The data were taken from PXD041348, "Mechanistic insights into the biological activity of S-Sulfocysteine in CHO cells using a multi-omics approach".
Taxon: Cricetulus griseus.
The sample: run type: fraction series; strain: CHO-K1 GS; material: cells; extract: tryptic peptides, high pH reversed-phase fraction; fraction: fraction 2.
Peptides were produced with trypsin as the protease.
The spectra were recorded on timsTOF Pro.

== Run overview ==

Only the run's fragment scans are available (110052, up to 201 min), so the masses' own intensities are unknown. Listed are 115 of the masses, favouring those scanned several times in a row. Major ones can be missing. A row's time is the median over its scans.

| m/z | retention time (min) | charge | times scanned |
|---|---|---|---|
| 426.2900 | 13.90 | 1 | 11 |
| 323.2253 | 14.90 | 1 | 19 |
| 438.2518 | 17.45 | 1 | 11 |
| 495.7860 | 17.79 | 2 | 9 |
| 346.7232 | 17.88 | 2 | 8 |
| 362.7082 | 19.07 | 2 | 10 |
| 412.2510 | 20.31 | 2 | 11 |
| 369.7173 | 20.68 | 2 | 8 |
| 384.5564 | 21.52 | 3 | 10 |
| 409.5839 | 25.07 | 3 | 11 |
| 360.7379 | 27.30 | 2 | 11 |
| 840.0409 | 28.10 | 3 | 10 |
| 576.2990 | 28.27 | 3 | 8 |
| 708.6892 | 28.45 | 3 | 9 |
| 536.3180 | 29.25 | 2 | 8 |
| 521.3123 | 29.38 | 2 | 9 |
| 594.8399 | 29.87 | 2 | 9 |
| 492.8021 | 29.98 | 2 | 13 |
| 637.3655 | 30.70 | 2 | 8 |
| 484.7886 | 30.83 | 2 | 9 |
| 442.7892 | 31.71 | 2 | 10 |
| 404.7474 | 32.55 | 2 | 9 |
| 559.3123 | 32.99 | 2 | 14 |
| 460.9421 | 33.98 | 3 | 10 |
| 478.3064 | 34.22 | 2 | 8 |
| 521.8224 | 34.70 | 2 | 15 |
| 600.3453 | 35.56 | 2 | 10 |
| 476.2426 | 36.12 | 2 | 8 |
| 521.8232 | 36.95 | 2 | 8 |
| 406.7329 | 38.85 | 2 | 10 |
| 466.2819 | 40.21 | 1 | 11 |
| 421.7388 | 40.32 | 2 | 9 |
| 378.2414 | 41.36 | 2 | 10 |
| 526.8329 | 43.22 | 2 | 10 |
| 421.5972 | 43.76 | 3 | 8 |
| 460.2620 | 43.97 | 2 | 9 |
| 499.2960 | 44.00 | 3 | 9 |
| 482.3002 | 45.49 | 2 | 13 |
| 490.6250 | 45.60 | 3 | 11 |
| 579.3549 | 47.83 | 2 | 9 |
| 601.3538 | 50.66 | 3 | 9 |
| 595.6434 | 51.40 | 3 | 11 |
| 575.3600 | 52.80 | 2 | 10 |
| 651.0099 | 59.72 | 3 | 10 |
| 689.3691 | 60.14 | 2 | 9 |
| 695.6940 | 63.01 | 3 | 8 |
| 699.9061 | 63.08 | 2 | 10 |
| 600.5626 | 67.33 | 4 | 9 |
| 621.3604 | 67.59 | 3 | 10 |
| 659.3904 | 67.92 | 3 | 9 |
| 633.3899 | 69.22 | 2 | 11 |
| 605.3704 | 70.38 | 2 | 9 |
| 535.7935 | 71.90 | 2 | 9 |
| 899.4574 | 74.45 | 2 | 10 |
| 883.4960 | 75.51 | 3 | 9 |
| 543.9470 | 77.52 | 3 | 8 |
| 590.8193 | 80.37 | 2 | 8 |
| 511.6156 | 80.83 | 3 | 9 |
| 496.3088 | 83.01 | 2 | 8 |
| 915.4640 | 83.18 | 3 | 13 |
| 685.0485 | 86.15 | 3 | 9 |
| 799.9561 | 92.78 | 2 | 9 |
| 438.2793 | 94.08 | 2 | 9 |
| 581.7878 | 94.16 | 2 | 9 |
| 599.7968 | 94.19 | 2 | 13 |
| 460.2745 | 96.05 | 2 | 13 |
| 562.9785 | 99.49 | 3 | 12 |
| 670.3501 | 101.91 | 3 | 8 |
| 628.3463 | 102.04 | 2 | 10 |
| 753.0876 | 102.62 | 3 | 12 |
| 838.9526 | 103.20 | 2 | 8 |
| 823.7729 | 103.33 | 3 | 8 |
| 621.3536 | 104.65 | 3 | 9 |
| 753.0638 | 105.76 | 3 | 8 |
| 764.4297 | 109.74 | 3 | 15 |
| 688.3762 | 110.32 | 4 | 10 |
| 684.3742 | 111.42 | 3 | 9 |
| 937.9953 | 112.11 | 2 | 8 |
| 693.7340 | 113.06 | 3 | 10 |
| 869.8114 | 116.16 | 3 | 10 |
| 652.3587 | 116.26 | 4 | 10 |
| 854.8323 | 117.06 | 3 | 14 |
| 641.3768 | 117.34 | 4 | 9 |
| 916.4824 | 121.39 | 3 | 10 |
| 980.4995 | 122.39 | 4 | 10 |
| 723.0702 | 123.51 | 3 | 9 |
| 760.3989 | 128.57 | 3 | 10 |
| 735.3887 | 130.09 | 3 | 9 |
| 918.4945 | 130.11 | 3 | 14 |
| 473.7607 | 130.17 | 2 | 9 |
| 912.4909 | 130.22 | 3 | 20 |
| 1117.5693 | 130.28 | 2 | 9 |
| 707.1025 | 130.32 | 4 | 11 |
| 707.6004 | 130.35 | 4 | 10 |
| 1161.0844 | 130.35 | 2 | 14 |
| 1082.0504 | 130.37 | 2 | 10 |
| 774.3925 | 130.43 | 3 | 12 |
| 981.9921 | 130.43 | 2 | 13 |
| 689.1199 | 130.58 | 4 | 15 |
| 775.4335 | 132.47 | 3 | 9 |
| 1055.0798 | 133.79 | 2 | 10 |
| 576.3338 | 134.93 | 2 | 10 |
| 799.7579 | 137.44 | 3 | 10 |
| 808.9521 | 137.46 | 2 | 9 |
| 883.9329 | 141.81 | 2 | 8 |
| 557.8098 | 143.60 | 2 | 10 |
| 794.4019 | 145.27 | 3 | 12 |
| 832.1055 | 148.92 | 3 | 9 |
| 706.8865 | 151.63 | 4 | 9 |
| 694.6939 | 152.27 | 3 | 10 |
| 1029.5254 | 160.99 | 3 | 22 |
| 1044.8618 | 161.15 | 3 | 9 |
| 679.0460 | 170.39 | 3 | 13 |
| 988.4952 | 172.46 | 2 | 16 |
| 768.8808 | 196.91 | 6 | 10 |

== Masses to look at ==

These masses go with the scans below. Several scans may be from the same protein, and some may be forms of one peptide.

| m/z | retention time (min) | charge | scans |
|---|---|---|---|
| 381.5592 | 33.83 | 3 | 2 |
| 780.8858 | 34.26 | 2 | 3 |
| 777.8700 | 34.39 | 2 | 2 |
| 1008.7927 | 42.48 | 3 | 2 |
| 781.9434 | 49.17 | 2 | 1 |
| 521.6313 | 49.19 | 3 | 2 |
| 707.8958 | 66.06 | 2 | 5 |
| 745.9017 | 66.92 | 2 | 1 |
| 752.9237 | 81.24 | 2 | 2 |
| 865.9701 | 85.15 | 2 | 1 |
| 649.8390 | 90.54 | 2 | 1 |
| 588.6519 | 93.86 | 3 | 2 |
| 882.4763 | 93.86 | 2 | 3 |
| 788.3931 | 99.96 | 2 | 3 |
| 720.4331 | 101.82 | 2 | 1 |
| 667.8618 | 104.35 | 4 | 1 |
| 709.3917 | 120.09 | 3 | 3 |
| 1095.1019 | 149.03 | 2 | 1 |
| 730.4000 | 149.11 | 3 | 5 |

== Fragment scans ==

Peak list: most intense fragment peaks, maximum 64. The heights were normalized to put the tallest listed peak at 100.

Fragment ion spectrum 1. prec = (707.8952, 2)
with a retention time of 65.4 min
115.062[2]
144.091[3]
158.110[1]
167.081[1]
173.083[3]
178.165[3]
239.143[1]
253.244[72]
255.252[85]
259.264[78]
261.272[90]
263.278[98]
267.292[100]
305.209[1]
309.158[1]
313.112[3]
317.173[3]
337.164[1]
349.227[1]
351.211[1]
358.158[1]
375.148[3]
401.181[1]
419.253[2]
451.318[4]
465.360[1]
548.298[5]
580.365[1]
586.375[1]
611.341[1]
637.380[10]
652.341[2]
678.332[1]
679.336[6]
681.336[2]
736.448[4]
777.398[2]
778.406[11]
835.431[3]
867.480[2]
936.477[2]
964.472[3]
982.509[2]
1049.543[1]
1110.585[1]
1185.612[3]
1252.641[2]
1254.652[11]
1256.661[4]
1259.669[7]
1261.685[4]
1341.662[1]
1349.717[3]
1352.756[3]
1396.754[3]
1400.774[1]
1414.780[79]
Candidate: [TMTpro]-NEMVGEK[TMTpro], 0.90
Protein: Histidine--tRNA ligase, cytoplasmic (Hars1, A0A8C2LIL4)
Peak assignments:
419.253 b1
451.318 y1
548.298 b2
580.365 y2
637.380 y3
679.336 b3
736.448 y4
778.406 b4
835.431 b5
867.480 y5
936.477 a6
964.472 b6
1414.780 parent

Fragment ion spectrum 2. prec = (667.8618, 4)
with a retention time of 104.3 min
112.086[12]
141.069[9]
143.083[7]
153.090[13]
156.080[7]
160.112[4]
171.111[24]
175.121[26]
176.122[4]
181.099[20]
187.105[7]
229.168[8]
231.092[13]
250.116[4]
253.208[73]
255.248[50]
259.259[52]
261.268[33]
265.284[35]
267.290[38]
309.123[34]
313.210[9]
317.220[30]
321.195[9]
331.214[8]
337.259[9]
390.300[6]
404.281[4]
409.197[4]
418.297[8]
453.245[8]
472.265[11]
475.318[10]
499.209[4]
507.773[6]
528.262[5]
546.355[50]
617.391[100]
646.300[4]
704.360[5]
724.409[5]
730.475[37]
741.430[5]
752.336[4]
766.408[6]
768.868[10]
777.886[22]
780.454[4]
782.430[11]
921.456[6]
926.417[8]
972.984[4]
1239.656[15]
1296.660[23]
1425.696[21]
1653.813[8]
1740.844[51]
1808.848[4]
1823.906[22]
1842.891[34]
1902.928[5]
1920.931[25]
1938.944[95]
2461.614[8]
Candidate: [TMTpro]-LGAAIPTSVEEGPESQGPVVDRR, 0.99
Protein: DNA-directed RNA polymerase subunit (Polr1h, G3HVU7)
Peak assignments:
112.086 immonium R-NH3
175.121 y1
176.122 y1 iso1
187.105 int(SV)
313.210 y2-H2O
390.300 a1
418.297 b1
475.318 b2
499.209 int(PESQG)
546.355 b3
617.391 b4
724.409 y6-NH3
730.475 b5
741.430 y6
768.868 y14-H2O²⁺
921.456 y17²⁺
1296.660 y12
1425.696 y13
1653.813 y15
1740.844 y16
1920.931 y18-H2O
1938.944 y18

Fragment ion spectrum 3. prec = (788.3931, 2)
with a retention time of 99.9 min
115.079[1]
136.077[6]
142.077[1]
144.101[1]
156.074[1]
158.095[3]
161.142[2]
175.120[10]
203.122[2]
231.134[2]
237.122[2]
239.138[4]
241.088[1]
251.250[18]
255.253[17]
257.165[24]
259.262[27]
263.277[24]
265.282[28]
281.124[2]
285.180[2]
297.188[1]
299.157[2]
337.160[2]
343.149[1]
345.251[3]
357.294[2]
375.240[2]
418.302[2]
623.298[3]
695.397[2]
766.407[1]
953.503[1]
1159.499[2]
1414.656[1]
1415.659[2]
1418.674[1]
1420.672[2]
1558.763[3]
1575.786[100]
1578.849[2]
Candidate: [TMTpro]-INYEESMMVR, 0.90
Protein: Neuroguidin (Ngdn, G3HDG3)
Peak assignments:
136.077 immonium Y
158.095 y1-NH3
175.120 y1
257.165 y2-NH3
418.302 b1
623.298 y5
695.397 b3
953.503 b5
1575.786 parent

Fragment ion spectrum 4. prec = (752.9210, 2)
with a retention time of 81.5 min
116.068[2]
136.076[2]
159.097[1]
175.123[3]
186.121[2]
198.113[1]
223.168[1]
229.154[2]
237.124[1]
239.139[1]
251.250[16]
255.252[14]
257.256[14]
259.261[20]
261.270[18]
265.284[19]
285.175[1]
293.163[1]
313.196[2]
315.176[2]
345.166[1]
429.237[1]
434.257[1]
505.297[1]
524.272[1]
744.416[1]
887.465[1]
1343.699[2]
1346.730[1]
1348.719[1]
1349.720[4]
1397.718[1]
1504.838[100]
Candidate: [TMTpro]-EALNVGSVAAGGR, 0.90
Protein: a variant or close relative of Histidine--tRNA ligase, cytoplasmic (Hars1, A0A8C2LIL4)
Peak assignments:
434.257 b1
505.297 b2
744.416 parent-NH3²⁺
887.465 y10
1504.838 parent

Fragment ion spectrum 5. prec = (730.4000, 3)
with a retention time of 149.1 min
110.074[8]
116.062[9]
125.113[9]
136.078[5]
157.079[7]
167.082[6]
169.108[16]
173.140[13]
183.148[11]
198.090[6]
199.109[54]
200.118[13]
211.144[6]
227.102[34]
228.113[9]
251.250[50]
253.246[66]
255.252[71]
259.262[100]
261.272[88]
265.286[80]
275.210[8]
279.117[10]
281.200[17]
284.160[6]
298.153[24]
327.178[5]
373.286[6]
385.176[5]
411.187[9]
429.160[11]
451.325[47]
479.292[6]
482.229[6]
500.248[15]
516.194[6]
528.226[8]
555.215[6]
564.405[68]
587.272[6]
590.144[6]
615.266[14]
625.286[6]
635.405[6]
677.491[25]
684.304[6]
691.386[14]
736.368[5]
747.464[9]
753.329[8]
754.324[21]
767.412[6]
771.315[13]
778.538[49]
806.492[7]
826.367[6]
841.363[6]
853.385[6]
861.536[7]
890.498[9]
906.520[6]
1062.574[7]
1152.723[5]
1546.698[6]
Candidate: [Acetyl]-AAPEVPESDVSSSITLLK[TMTpro], 0.90
Protein: Neuroguidin (Ngdn, G3HDG3)
Peak assignments:
167.082 b2-H2O
411.187 b4
451.325 y1
564.405 y2
677.491 y3
778.538 y4
1152.723 y8

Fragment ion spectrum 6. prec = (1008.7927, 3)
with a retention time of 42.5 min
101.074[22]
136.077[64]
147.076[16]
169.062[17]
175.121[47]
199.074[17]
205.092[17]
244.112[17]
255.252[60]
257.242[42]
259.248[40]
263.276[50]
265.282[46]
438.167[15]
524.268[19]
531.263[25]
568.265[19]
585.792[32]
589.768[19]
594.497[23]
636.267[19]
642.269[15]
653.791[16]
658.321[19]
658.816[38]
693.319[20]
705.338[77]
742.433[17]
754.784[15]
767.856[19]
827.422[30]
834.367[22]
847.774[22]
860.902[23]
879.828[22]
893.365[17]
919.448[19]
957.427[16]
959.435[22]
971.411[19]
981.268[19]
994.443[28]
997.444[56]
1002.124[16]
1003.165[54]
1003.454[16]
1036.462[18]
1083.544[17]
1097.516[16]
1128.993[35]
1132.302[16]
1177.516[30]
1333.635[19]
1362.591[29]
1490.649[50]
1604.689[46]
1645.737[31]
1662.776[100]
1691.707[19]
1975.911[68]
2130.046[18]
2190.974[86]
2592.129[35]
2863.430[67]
Candidate: [TMTpro]-QSSYGQQSYSNQGQQNTESSGGQGGR, 0.99
Protein: TATA-binding protein-associated factor 2N-like protein (H671_7g18643, A0A061I2P9)
Peak assignments:
136.077 immonium Y
175.121 y1
531.263 y6
705.338 y8
827.422 b5
834.367 y9
971.411 y19²⁺
1083.544 b7
1177.516 y12
1333.635 b9
1362.591 y14
1490.649 y15
1604.689 y16
1645.737 b12-NH3
1662.776 b12
1691.707 y17
1975.911 b15
2190.974 b17
2592.129 y25

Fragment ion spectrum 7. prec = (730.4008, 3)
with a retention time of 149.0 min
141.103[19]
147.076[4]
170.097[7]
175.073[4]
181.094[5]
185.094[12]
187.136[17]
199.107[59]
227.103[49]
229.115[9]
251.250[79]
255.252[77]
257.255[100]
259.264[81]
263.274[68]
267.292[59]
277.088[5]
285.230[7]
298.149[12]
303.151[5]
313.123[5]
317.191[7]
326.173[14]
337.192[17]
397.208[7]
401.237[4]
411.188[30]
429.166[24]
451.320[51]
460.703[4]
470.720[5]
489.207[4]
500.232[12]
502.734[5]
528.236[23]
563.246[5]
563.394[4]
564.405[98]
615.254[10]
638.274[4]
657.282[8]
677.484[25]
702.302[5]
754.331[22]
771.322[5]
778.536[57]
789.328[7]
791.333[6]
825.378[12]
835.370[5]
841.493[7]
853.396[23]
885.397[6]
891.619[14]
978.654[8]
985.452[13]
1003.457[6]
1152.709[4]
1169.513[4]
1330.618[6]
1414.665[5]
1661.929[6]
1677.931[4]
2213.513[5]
Same precursor as scan 5 and at about the same time. Recurring here: that scan's b4, y1, y2, y3, y4 and y8.
Candidate: [Acetyl]-AAPEVPESDVSSSITLLK[TMTpro], 0.99
Protein: Neuroguidin (Ngdn, G3HDG3)
Peak assignments:
185.094 b2
326.173 int(PEV)
397.208 int(APEV)
411.188 b4
451.320 y1
564.405 y2
677.484 y3
778.536 y4
891.619 y5
978.654 y6
1152.709 y8
1661.929 y13-H2O

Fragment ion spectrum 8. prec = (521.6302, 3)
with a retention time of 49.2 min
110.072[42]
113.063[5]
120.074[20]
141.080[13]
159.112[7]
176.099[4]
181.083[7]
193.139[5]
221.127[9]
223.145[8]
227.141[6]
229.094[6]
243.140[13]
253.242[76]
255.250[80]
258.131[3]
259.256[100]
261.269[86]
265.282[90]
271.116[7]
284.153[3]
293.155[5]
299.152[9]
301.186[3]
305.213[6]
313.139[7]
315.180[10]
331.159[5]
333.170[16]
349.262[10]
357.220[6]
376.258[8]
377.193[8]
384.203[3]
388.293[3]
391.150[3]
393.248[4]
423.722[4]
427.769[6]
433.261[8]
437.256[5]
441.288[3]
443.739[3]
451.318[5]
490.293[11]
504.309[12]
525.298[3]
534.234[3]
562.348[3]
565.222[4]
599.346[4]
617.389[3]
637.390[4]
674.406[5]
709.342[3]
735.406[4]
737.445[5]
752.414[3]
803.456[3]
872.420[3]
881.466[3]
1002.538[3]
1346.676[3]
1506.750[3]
Candidate: [TMTpro]-AQLGHDEGK[TMTpro], 0.90
Protein: Histidine--tRNA ligase, cytoplasmic (Hars1, A0A8C2LIL4)
Peak assignments:
110.072 immonium H
305.213 intact tag
376.258 b1
451.318 y1
504.309 b2
617.389 b3
637.390 y3
674.406 b4
752.414 y4

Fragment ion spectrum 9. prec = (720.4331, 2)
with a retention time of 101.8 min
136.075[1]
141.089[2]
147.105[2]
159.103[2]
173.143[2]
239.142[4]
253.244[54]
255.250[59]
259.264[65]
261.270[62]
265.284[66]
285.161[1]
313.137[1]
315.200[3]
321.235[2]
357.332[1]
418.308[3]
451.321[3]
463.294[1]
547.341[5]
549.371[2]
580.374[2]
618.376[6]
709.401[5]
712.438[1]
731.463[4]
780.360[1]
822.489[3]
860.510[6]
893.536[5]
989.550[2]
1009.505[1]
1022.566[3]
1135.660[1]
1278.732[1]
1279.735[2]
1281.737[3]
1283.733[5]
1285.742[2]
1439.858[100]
Candidate: [TMTpro]-LEALEEK[TMTpro], 0.85
Protein: Histidine--tRNA ligase, cytoplasmic (Hars1, A0A8C2LIL4)
Peak assignments:
451.321 y1
547.341 b2
580.374 y2
618.376 b3
709.401 y3
731.463 b4
822.489 y4
860.510 b5
893.536 y5
989.550 b6
1022.566 y6
1439.858 parent

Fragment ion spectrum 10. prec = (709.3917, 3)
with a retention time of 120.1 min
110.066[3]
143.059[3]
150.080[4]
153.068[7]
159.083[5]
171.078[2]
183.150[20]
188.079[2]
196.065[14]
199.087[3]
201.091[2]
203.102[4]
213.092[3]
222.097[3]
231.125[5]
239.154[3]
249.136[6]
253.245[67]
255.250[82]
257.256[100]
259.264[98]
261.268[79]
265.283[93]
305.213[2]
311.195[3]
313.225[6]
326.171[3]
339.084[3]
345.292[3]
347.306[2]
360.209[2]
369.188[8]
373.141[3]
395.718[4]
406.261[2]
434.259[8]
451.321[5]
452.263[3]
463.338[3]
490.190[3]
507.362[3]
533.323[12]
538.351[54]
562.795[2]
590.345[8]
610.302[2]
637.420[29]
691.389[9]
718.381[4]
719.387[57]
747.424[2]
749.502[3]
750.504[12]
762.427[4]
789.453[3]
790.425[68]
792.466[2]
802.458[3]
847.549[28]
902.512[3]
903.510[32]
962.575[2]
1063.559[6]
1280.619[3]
Candidate: [TMTpro]-EVGEALC[Carbamidomethyl]TDPLVSK[TMTpro], 0.99
Protein: Succinate-semialdehyde dehydrogenase (Aldh5a1, A0A8C2M040)
Peak assignments:
305.213 intact tag
326.171 int(DPL)
406.261 a1
434.259 b1
451.321 y1
533.323 b2
538.351 y2
590.345 b3
637.420 y3
691.389 a4
719.387 b4
750.504 y4
762.427 a5
790.425 b5
847.549 y5
903.510 b6
962.575 y6

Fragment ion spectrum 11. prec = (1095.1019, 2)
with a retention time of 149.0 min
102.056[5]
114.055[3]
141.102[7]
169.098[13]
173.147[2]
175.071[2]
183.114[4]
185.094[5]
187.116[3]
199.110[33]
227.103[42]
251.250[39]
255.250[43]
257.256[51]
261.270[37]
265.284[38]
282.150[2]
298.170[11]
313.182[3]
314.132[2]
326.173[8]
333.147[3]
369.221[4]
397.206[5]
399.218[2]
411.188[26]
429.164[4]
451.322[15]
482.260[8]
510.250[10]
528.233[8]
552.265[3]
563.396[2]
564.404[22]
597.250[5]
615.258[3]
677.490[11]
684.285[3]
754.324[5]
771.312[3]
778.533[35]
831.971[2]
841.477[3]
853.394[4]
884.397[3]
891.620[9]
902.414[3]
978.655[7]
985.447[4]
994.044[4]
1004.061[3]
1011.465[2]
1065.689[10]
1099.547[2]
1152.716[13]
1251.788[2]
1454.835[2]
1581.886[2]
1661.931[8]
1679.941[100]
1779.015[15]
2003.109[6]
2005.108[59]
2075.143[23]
The same neutral mass as scan 7, in a different charge state and at about the same time. Recurring here: that scan's b4, y1, y2, y3, y4, y5, y6 and y8.
Candidate: [Acetyl]-AAPEVPESDVSSSITLLK[TMTpro], 0.99
Protein: Neuroguidin (Ngdn, G3HDG3)
Peak assignments:
102.056 immonium E
114.055 b1
141.102 int(AP-CO)
169.098 int(AP)
175.071 int(SS)
185.094 b2
199.110 int(PE-CO)
227.103 int(PE)
282.150 b3
326.173 int(PEV)
397.206 int(APEV)
411.188 b4
429.164 int(PESD)
451.322 y1
482.260 a5
510.250 b5
528.233 int(PESDV)
552.265 int(PEVPE)
564.404 y2
677.490 y3
778.533 y4
831.971 y13-NH3²⁺
891.620 y5
978.655 y6
994.044 y16-H2O²⁺
1065.689 y7
1152.716 y8
1251.788 y9
1661.931 y13-H2O
1679.941 y13
1779.015 y14
2005.108 y16

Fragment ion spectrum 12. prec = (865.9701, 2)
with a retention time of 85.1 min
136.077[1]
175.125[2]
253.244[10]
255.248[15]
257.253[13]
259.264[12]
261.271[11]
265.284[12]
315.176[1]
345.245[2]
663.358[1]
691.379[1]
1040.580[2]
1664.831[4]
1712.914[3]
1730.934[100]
Candidate: [TMTpro]-AGEEPLGVGSVAAGGR, 0.60
Protein: Histidine--tRNA ligase, cytoplasmic (Hars1, A0A8C2LIL4), if the peptide is right
Peak assignments:
1040.580 y12
1730.934 parent

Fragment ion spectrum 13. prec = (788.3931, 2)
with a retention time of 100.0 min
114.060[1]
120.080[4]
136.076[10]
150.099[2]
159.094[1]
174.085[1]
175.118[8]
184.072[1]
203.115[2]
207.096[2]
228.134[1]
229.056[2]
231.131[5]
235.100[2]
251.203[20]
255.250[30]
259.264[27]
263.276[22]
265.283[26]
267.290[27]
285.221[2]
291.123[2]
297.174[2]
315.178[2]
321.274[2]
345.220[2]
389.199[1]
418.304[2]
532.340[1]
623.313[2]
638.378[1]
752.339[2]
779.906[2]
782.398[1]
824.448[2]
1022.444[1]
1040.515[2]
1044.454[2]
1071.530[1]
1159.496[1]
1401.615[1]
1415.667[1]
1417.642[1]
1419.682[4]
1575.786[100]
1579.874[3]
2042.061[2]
Candidate: [TMTpro]-INYEESMMVR, 0.90
Protein: Neuroguidin (Ngdn, G3HDG3)
Peak assignments:
136.076 immonium Y
175.118 y1
418.304 b1
532.340 b2
752.339 y6
824.448 b4
1040.515 b6
1044.454 y8
1575.786 parent

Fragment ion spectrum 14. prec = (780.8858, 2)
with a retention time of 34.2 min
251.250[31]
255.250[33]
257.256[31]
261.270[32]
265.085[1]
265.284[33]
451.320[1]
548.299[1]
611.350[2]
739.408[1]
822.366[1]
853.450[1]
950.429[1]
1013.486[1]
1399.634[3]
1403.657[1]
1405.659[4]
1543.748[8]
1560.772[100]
Candidate: [TMTpro]-NEC[Carbamidomethyl]NQC[Carbamidomethyl]K[TMTpro], 0.90
Protein: a variant or close relative of TATA-binding protein-associated factor 2N-like protein (H671_7g18643, A0A061I2P9)
Peak assignments:
451.320 y1
548.299 b2
611.350 y2
739.408 y3
822.366 b4
853.450 y4
950.429 b5
1013.486 y5
1560.772 parent

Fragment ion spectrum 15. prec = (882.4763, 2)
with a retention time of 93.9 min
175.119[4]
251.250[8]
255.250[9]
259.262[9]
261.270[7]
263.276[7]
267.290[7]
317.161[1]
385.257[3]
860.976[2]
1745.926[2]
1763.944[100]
Candidate: [TMTpro]-TAVTGSLSENDPLR, 0.60
Protein: Neuroguidin (Ngdn, G3HDG3), if the peptide is right
Peak assignments:
175.119 y1
385.257 y3
1763.944 parent

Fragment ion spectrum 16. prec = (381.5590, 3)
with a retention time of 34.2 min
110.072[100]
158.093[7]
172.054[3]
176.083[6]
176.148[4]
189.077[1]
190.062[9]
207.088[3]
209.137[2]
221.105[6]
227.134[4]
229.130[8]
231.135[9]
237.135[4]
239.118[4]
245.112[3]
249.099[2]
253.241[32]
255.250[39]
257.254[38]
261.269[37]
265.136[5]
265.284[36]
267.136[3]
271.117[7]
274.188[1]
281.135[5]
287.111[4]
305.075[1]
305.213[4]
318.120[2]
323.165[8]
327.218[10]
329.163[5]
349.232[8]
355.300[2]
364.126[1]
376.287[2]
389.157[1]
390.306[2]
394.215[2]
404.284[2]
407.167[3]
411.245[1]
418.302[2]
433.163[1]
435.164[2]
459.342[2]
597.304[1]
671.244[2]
Candidate: [TMTpro]-LQGEHVR, 0.90
Protein: Histidine--tRNA ligase, cytoplasmic (Hars1, A0A8C2LIL4)
Peak assignments:
110.072 immonium H
158.093 y1-NH3
274.188 y2
305.213 intact tag
390.306 a1
394.215 y3-NH3
411.245 y3
418.302 b1
597.304 y5

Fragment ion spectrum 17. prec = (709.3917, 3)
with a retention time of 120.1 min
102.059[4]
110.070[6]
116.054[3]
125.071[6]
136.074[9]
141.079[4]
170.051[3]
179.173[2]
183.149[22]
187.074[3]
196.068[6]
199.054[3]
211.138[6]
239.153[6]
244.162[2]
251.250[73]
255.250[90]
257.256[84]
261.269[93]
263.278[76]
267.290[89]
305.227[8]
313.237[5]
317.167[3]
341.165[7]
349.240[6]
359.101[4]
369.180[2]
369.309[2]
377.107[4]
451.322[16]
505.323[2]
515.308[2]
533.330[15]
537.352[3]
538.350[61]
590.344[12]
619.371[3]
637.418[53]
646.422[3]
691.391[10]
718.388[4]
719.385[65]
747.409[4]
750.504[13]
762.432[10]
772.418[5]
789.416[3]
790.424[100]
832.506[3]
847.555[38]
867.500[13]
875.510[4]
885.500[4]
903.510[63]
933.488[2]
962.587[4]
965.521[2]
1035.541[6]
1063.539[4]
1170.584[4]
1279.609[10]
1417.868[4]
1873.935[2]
Same precursor as scan 10 and at about the same time. Recurring here: scan 10's b5, b6, y1, y2, y3, y4, y5 and y6.
Candidate: [TMTpro]-EVGEALC[Carbamidomethyl]TDPLVSK[TMTpro], 0.99
Protein: Succinate-semialdehyde dehydrogenase (Aldh5a1, A0A8C2M040)
Peak assignments:
451.322 y1
505.323 a2
515.308 b2-H2O
533.330 b2
538.350 y2
590.344 b3
637.418 y3
691.391 a4
719.385 b4
750.504 y4
762.432 a5
772.418 b5-H2O
790.424 b5
847.555 y5
875.510 a6
885.500 b6-H2O
903.510 b6
962.587 y6
1035.541 a7
1063.539 b7
1279.609 b9

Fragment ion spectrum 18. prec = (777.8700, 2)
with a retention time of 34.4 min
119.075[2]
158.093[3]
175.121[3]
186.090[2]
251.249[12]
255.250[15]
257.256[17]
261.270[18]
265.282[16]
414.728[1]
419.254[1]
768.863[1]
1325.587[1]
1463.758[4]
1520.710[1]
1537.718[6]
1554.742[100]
Candidate: [TMTpro]-NAGQTC[Carbamidomethyl]VC[Carbamidomethyl]ANR, 0.60
Protein: Succinate-semialdehyde dehydrogenase (Aldh5a1, A0A8C2M040), if the peptide is right
Peak assignments:
158.093 y1-NH3
175.121 y1
419.254 b1
768.863 parent-H2O²⁺
1554.742 parent

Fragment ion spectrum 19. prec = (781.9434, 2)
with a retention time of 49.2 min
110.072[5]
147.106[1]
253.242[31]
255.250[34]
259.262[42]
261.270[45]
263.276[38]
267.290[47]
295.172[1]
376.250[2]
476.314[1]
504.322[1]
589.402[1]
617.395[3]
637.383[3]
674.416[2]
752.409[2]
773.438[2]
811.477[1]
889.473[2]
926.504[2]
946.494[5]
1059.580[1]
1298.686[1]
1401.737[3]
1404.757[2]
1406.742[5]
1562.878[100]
Same neutral mass as scan 8, in a different charge state and at about the same time. Recurring here: that scan's b1, b3, b4, y3 and y4.
Candidate: [TMTpro]-AQLGHDEGK[TMTpro], 0.90
Protein: Histidine--tRNA ligase, cytoplasmic (Hars1, A0A8C2LIL4)
Peak assignments:
110.072 immonium H
376.250 b1
476.314 a2
589.402 a3
617.395 b3
637.383 y3
674.416 b4
752.409 y4
773.438 parent-NH3²⁺
811.477 b5
889.473 y5
926.504 b6
946.494 y6
1059.580 y7
1562.878 parent

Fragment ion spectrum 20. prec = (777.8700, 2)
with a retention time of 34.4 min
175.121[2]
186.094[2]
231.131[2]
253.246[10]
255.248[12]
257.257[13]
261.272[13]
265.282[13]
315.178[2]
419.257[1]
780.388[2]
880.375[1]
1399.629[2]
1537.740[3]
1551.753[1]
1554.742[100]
Candidate: [TMTpro]-NAGQTC[Carbamidomethyl]VC[Carbamidomethyl]ANR, 0.90
Protein: Succinate-semialdehyde dehydrogenase (Aldh5a1, A0A8C2M040)
Peak assignments:
175.121 y1
419.257 b1
880.375 y7
1554.742 parent

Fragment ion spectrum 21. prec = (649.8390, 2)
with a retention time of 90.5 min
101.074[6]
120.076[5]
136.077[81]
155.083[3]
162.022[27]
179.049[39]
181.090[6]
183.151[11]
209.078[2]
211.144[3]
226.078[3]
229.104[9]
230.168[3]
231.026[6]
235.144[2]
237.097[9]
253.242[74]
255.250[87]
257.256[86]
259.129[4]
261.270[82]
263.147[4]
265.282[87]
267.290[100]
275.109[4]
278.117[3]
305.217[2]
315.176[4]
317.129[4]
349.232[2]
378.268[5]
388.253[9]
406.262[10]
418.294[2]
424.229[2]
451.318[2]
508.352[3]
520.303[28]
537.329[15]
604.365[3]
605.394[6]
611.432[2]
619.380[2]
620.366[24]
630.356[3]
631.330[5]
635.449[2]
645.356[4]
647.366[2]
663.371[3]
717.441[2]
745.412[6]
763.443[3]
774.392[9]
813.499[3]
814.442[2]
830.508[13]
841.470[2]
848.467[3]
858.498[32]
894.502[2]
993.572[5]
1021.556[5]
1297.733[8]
Candidate: [TMTpro]-TNQPLYVC[Carbamidomethyl], 0.99
Protein: Histidine--tRNA ligase, cytoplasmic (Hars1, A0A8C2LIL4)
Peak assignments:
136.077 immonium Y
179.049 y1
278.117 y2
378.268 a1
406.262 b1
520.303 b2
620.366 a3
630.356 b3-H2O
631.330 b3-NH3
745.412 b4
830.508 a5
841.470 b5-NH3
858.498 b5
993.572 a6
1021.556 b6

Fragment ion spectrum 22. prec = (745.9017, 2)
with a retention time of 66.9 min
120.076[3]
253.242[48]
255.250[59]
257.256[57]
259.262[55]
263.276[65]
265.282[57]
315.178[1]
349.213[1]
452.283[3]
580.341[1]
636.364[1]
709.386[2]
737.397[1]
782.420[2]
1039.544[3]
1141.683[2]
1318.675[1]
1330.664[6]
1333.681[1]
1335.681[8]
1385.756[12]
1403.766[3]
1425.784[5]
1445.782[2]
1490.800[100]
Candidate: [TMTpro]-FQEK[TMTpro]EDS, 0.90
Protein: DNA-directed RNA polymerase subunit (Polr1h, G3HVU7)
Peak assignments:
452.283 b1
580.341 b2
709.386 b3
782.420 y4
1141.683 b4
1385.756 b6
1490.800 parent

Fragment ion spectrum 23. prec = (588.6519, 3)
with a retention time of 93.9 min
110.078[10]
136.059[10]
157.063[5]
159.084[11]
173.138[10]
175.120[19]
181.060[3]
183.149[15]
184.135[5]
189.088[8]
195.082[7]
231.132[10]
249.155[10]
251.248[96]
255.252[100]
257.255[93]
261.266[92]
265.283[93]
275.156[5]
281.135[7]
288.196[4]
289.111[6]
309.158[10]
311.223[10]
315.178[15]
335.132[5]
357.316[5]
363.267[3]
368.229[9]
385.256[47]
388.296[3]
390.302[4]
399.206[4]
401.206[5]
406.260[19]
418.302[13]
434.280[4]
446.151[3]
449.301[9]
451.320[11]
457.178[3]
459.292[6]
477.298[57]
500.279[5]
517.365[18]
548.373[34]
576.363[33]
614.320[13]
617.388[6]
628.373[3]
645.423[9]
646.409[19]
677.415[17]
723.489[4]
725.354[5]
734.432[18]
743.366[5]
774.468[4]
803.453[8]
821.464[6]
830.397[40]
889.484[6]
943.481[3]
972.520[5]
Candidate: [TMTpro]-TAVTGSLSENDPLR, 0.99
Protein: Neuroguidin (Ngdn, G3HDG3)
Peak assignments:
175.120 y1
368.229 y3-NH3
385.256 y3
406.260 b1
446.151 int(SEND)
449.301 a2
459.292 b2-H2O
477.298 b2
500.279 y4
548.373 a3
576.363 b3
614.320 y5
677.415 b4
725.354 y6-H2O
734.432 b5
743.366 y6
803.453 b6-H2O
821.464 b6
830.397 y7
943.481 y8

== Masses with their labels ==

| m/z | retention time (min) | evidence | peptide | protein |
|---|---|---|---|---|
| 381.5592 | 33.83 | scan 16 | [TMTpro]-LQGEHVR | Hars1 |
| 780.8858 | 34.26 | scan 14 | [TMTpro]-NEC[Carbamidomethyl]NQC[Carbamidomethyl]K[TMTpro] | a variant or close relative of TATA-binding protein-associated factor 2N-like protein (A0A061I2P9) |
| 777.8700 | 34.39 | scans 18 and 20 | [TMTpro]-NAGQTC[Carbamidomethyl]VC[Carbamidomethyl]ANR | Aldh5a1 |
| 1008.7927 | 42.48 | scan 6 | [TMTpro]-QSSYGQQSYSNQGQQNTESSGGQGGR | TATA-binding protein-associated factor 2N-like protein (A0A061I2P9) |
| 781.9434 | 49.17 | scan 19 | [TMTpro]-AQLGHDEGK[TMTpro] | Hars1 |
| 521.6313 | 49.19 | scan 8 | [TMTpro]-AQLGHDEGK[TMTpro] | Hars1 |
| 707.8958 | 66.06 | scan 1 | [TMTpro]-NEMVGEK[TMTpro] | Hars1 |
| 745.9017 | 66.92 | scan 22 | [TMTpro]-FQEK[TMTpro]EDS | Polr1h |
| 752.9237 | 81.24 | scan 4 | [TMTpro]-EALNVGSVAAGGR | a variant or close relative of Hars1 |
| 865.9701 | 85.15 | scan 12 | [TMTpro]-AGEEPLGVGSVAAGGR (uncertain) | Hars1, if the peptide is right |
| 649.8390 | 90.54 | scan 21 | [TMTpro]-TNQPLYVC[Carbamidomethyl] | Hars1 |
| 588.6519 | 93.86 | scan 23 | [TMTpro]-TAVTGSLSENDPLR | Ngdn |
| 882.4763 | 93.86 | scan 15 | [TMTpro]-TAVTGSLSENDPLR (uncertain) | Ngdn, if the peptide is right |
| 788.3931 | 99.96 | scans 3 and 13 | [TMTpro]-INYEESMMVR | Ngdn |
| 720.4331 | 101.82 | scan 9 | [TMTpro]-LEALEEK[TMTpro] | Hars1 |
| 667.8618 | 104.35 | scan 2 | [TMTpro]-LGAAIPTSVEEGPESQGPVVDRR | Polr1h |
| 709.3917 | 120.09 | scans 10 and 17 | [TMTpro]-EVGEALC[Carbamidomethyl]TDPLVSK[TMTpro] | Aldh5a1 |
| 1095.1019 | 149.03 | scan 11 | [Acetyl]-AAPEVPESDVSSSITLLK[TMTpro] | Ngdn |
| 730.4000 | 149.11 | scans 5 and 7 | [Acetyl]-AAPEVPESDVSSSITLLK[TMTpro] | Ngdn |

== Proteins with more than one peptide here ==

- Scans 1, 4, 8, 9, 16, 19 and 21: 6 peptides of Histidine--tRNA ligase, cytoplasmic (Hars1, A0A8C2LIL4) or of its close relatives. Scan 12 may belong here too.
- Scans 2 and 22: 2 peptides of DNA-directed RNA polymerase subunit (Polr1h, G3HVU7). These scans cover residues 61-83 and 117-123 of its 123 residues.
- Scans 3, 5, 7, 11, 13 and 23: 3 peptides of Neuroguidin (Ngdn, G3HDG3). These scans cover residues 2-19, 116-129 and 239-248 of its 315 residues. Scan 15 may belong here too.
- Scans 6 and 14: 2 peptides of TATA-binding protein-associated factor 2N-like protein (H671_7g18643, A0A061I2P9) or of its close relatives.
- Scans 10, 17 and 20: 2 peptides of Succinate-semialdehyde dehydrogenase (Aldh5a1, A0A8C2M040). These scans cover residues 255-268 and 324-334 of its 524 residues. Scan 18 may belong here too.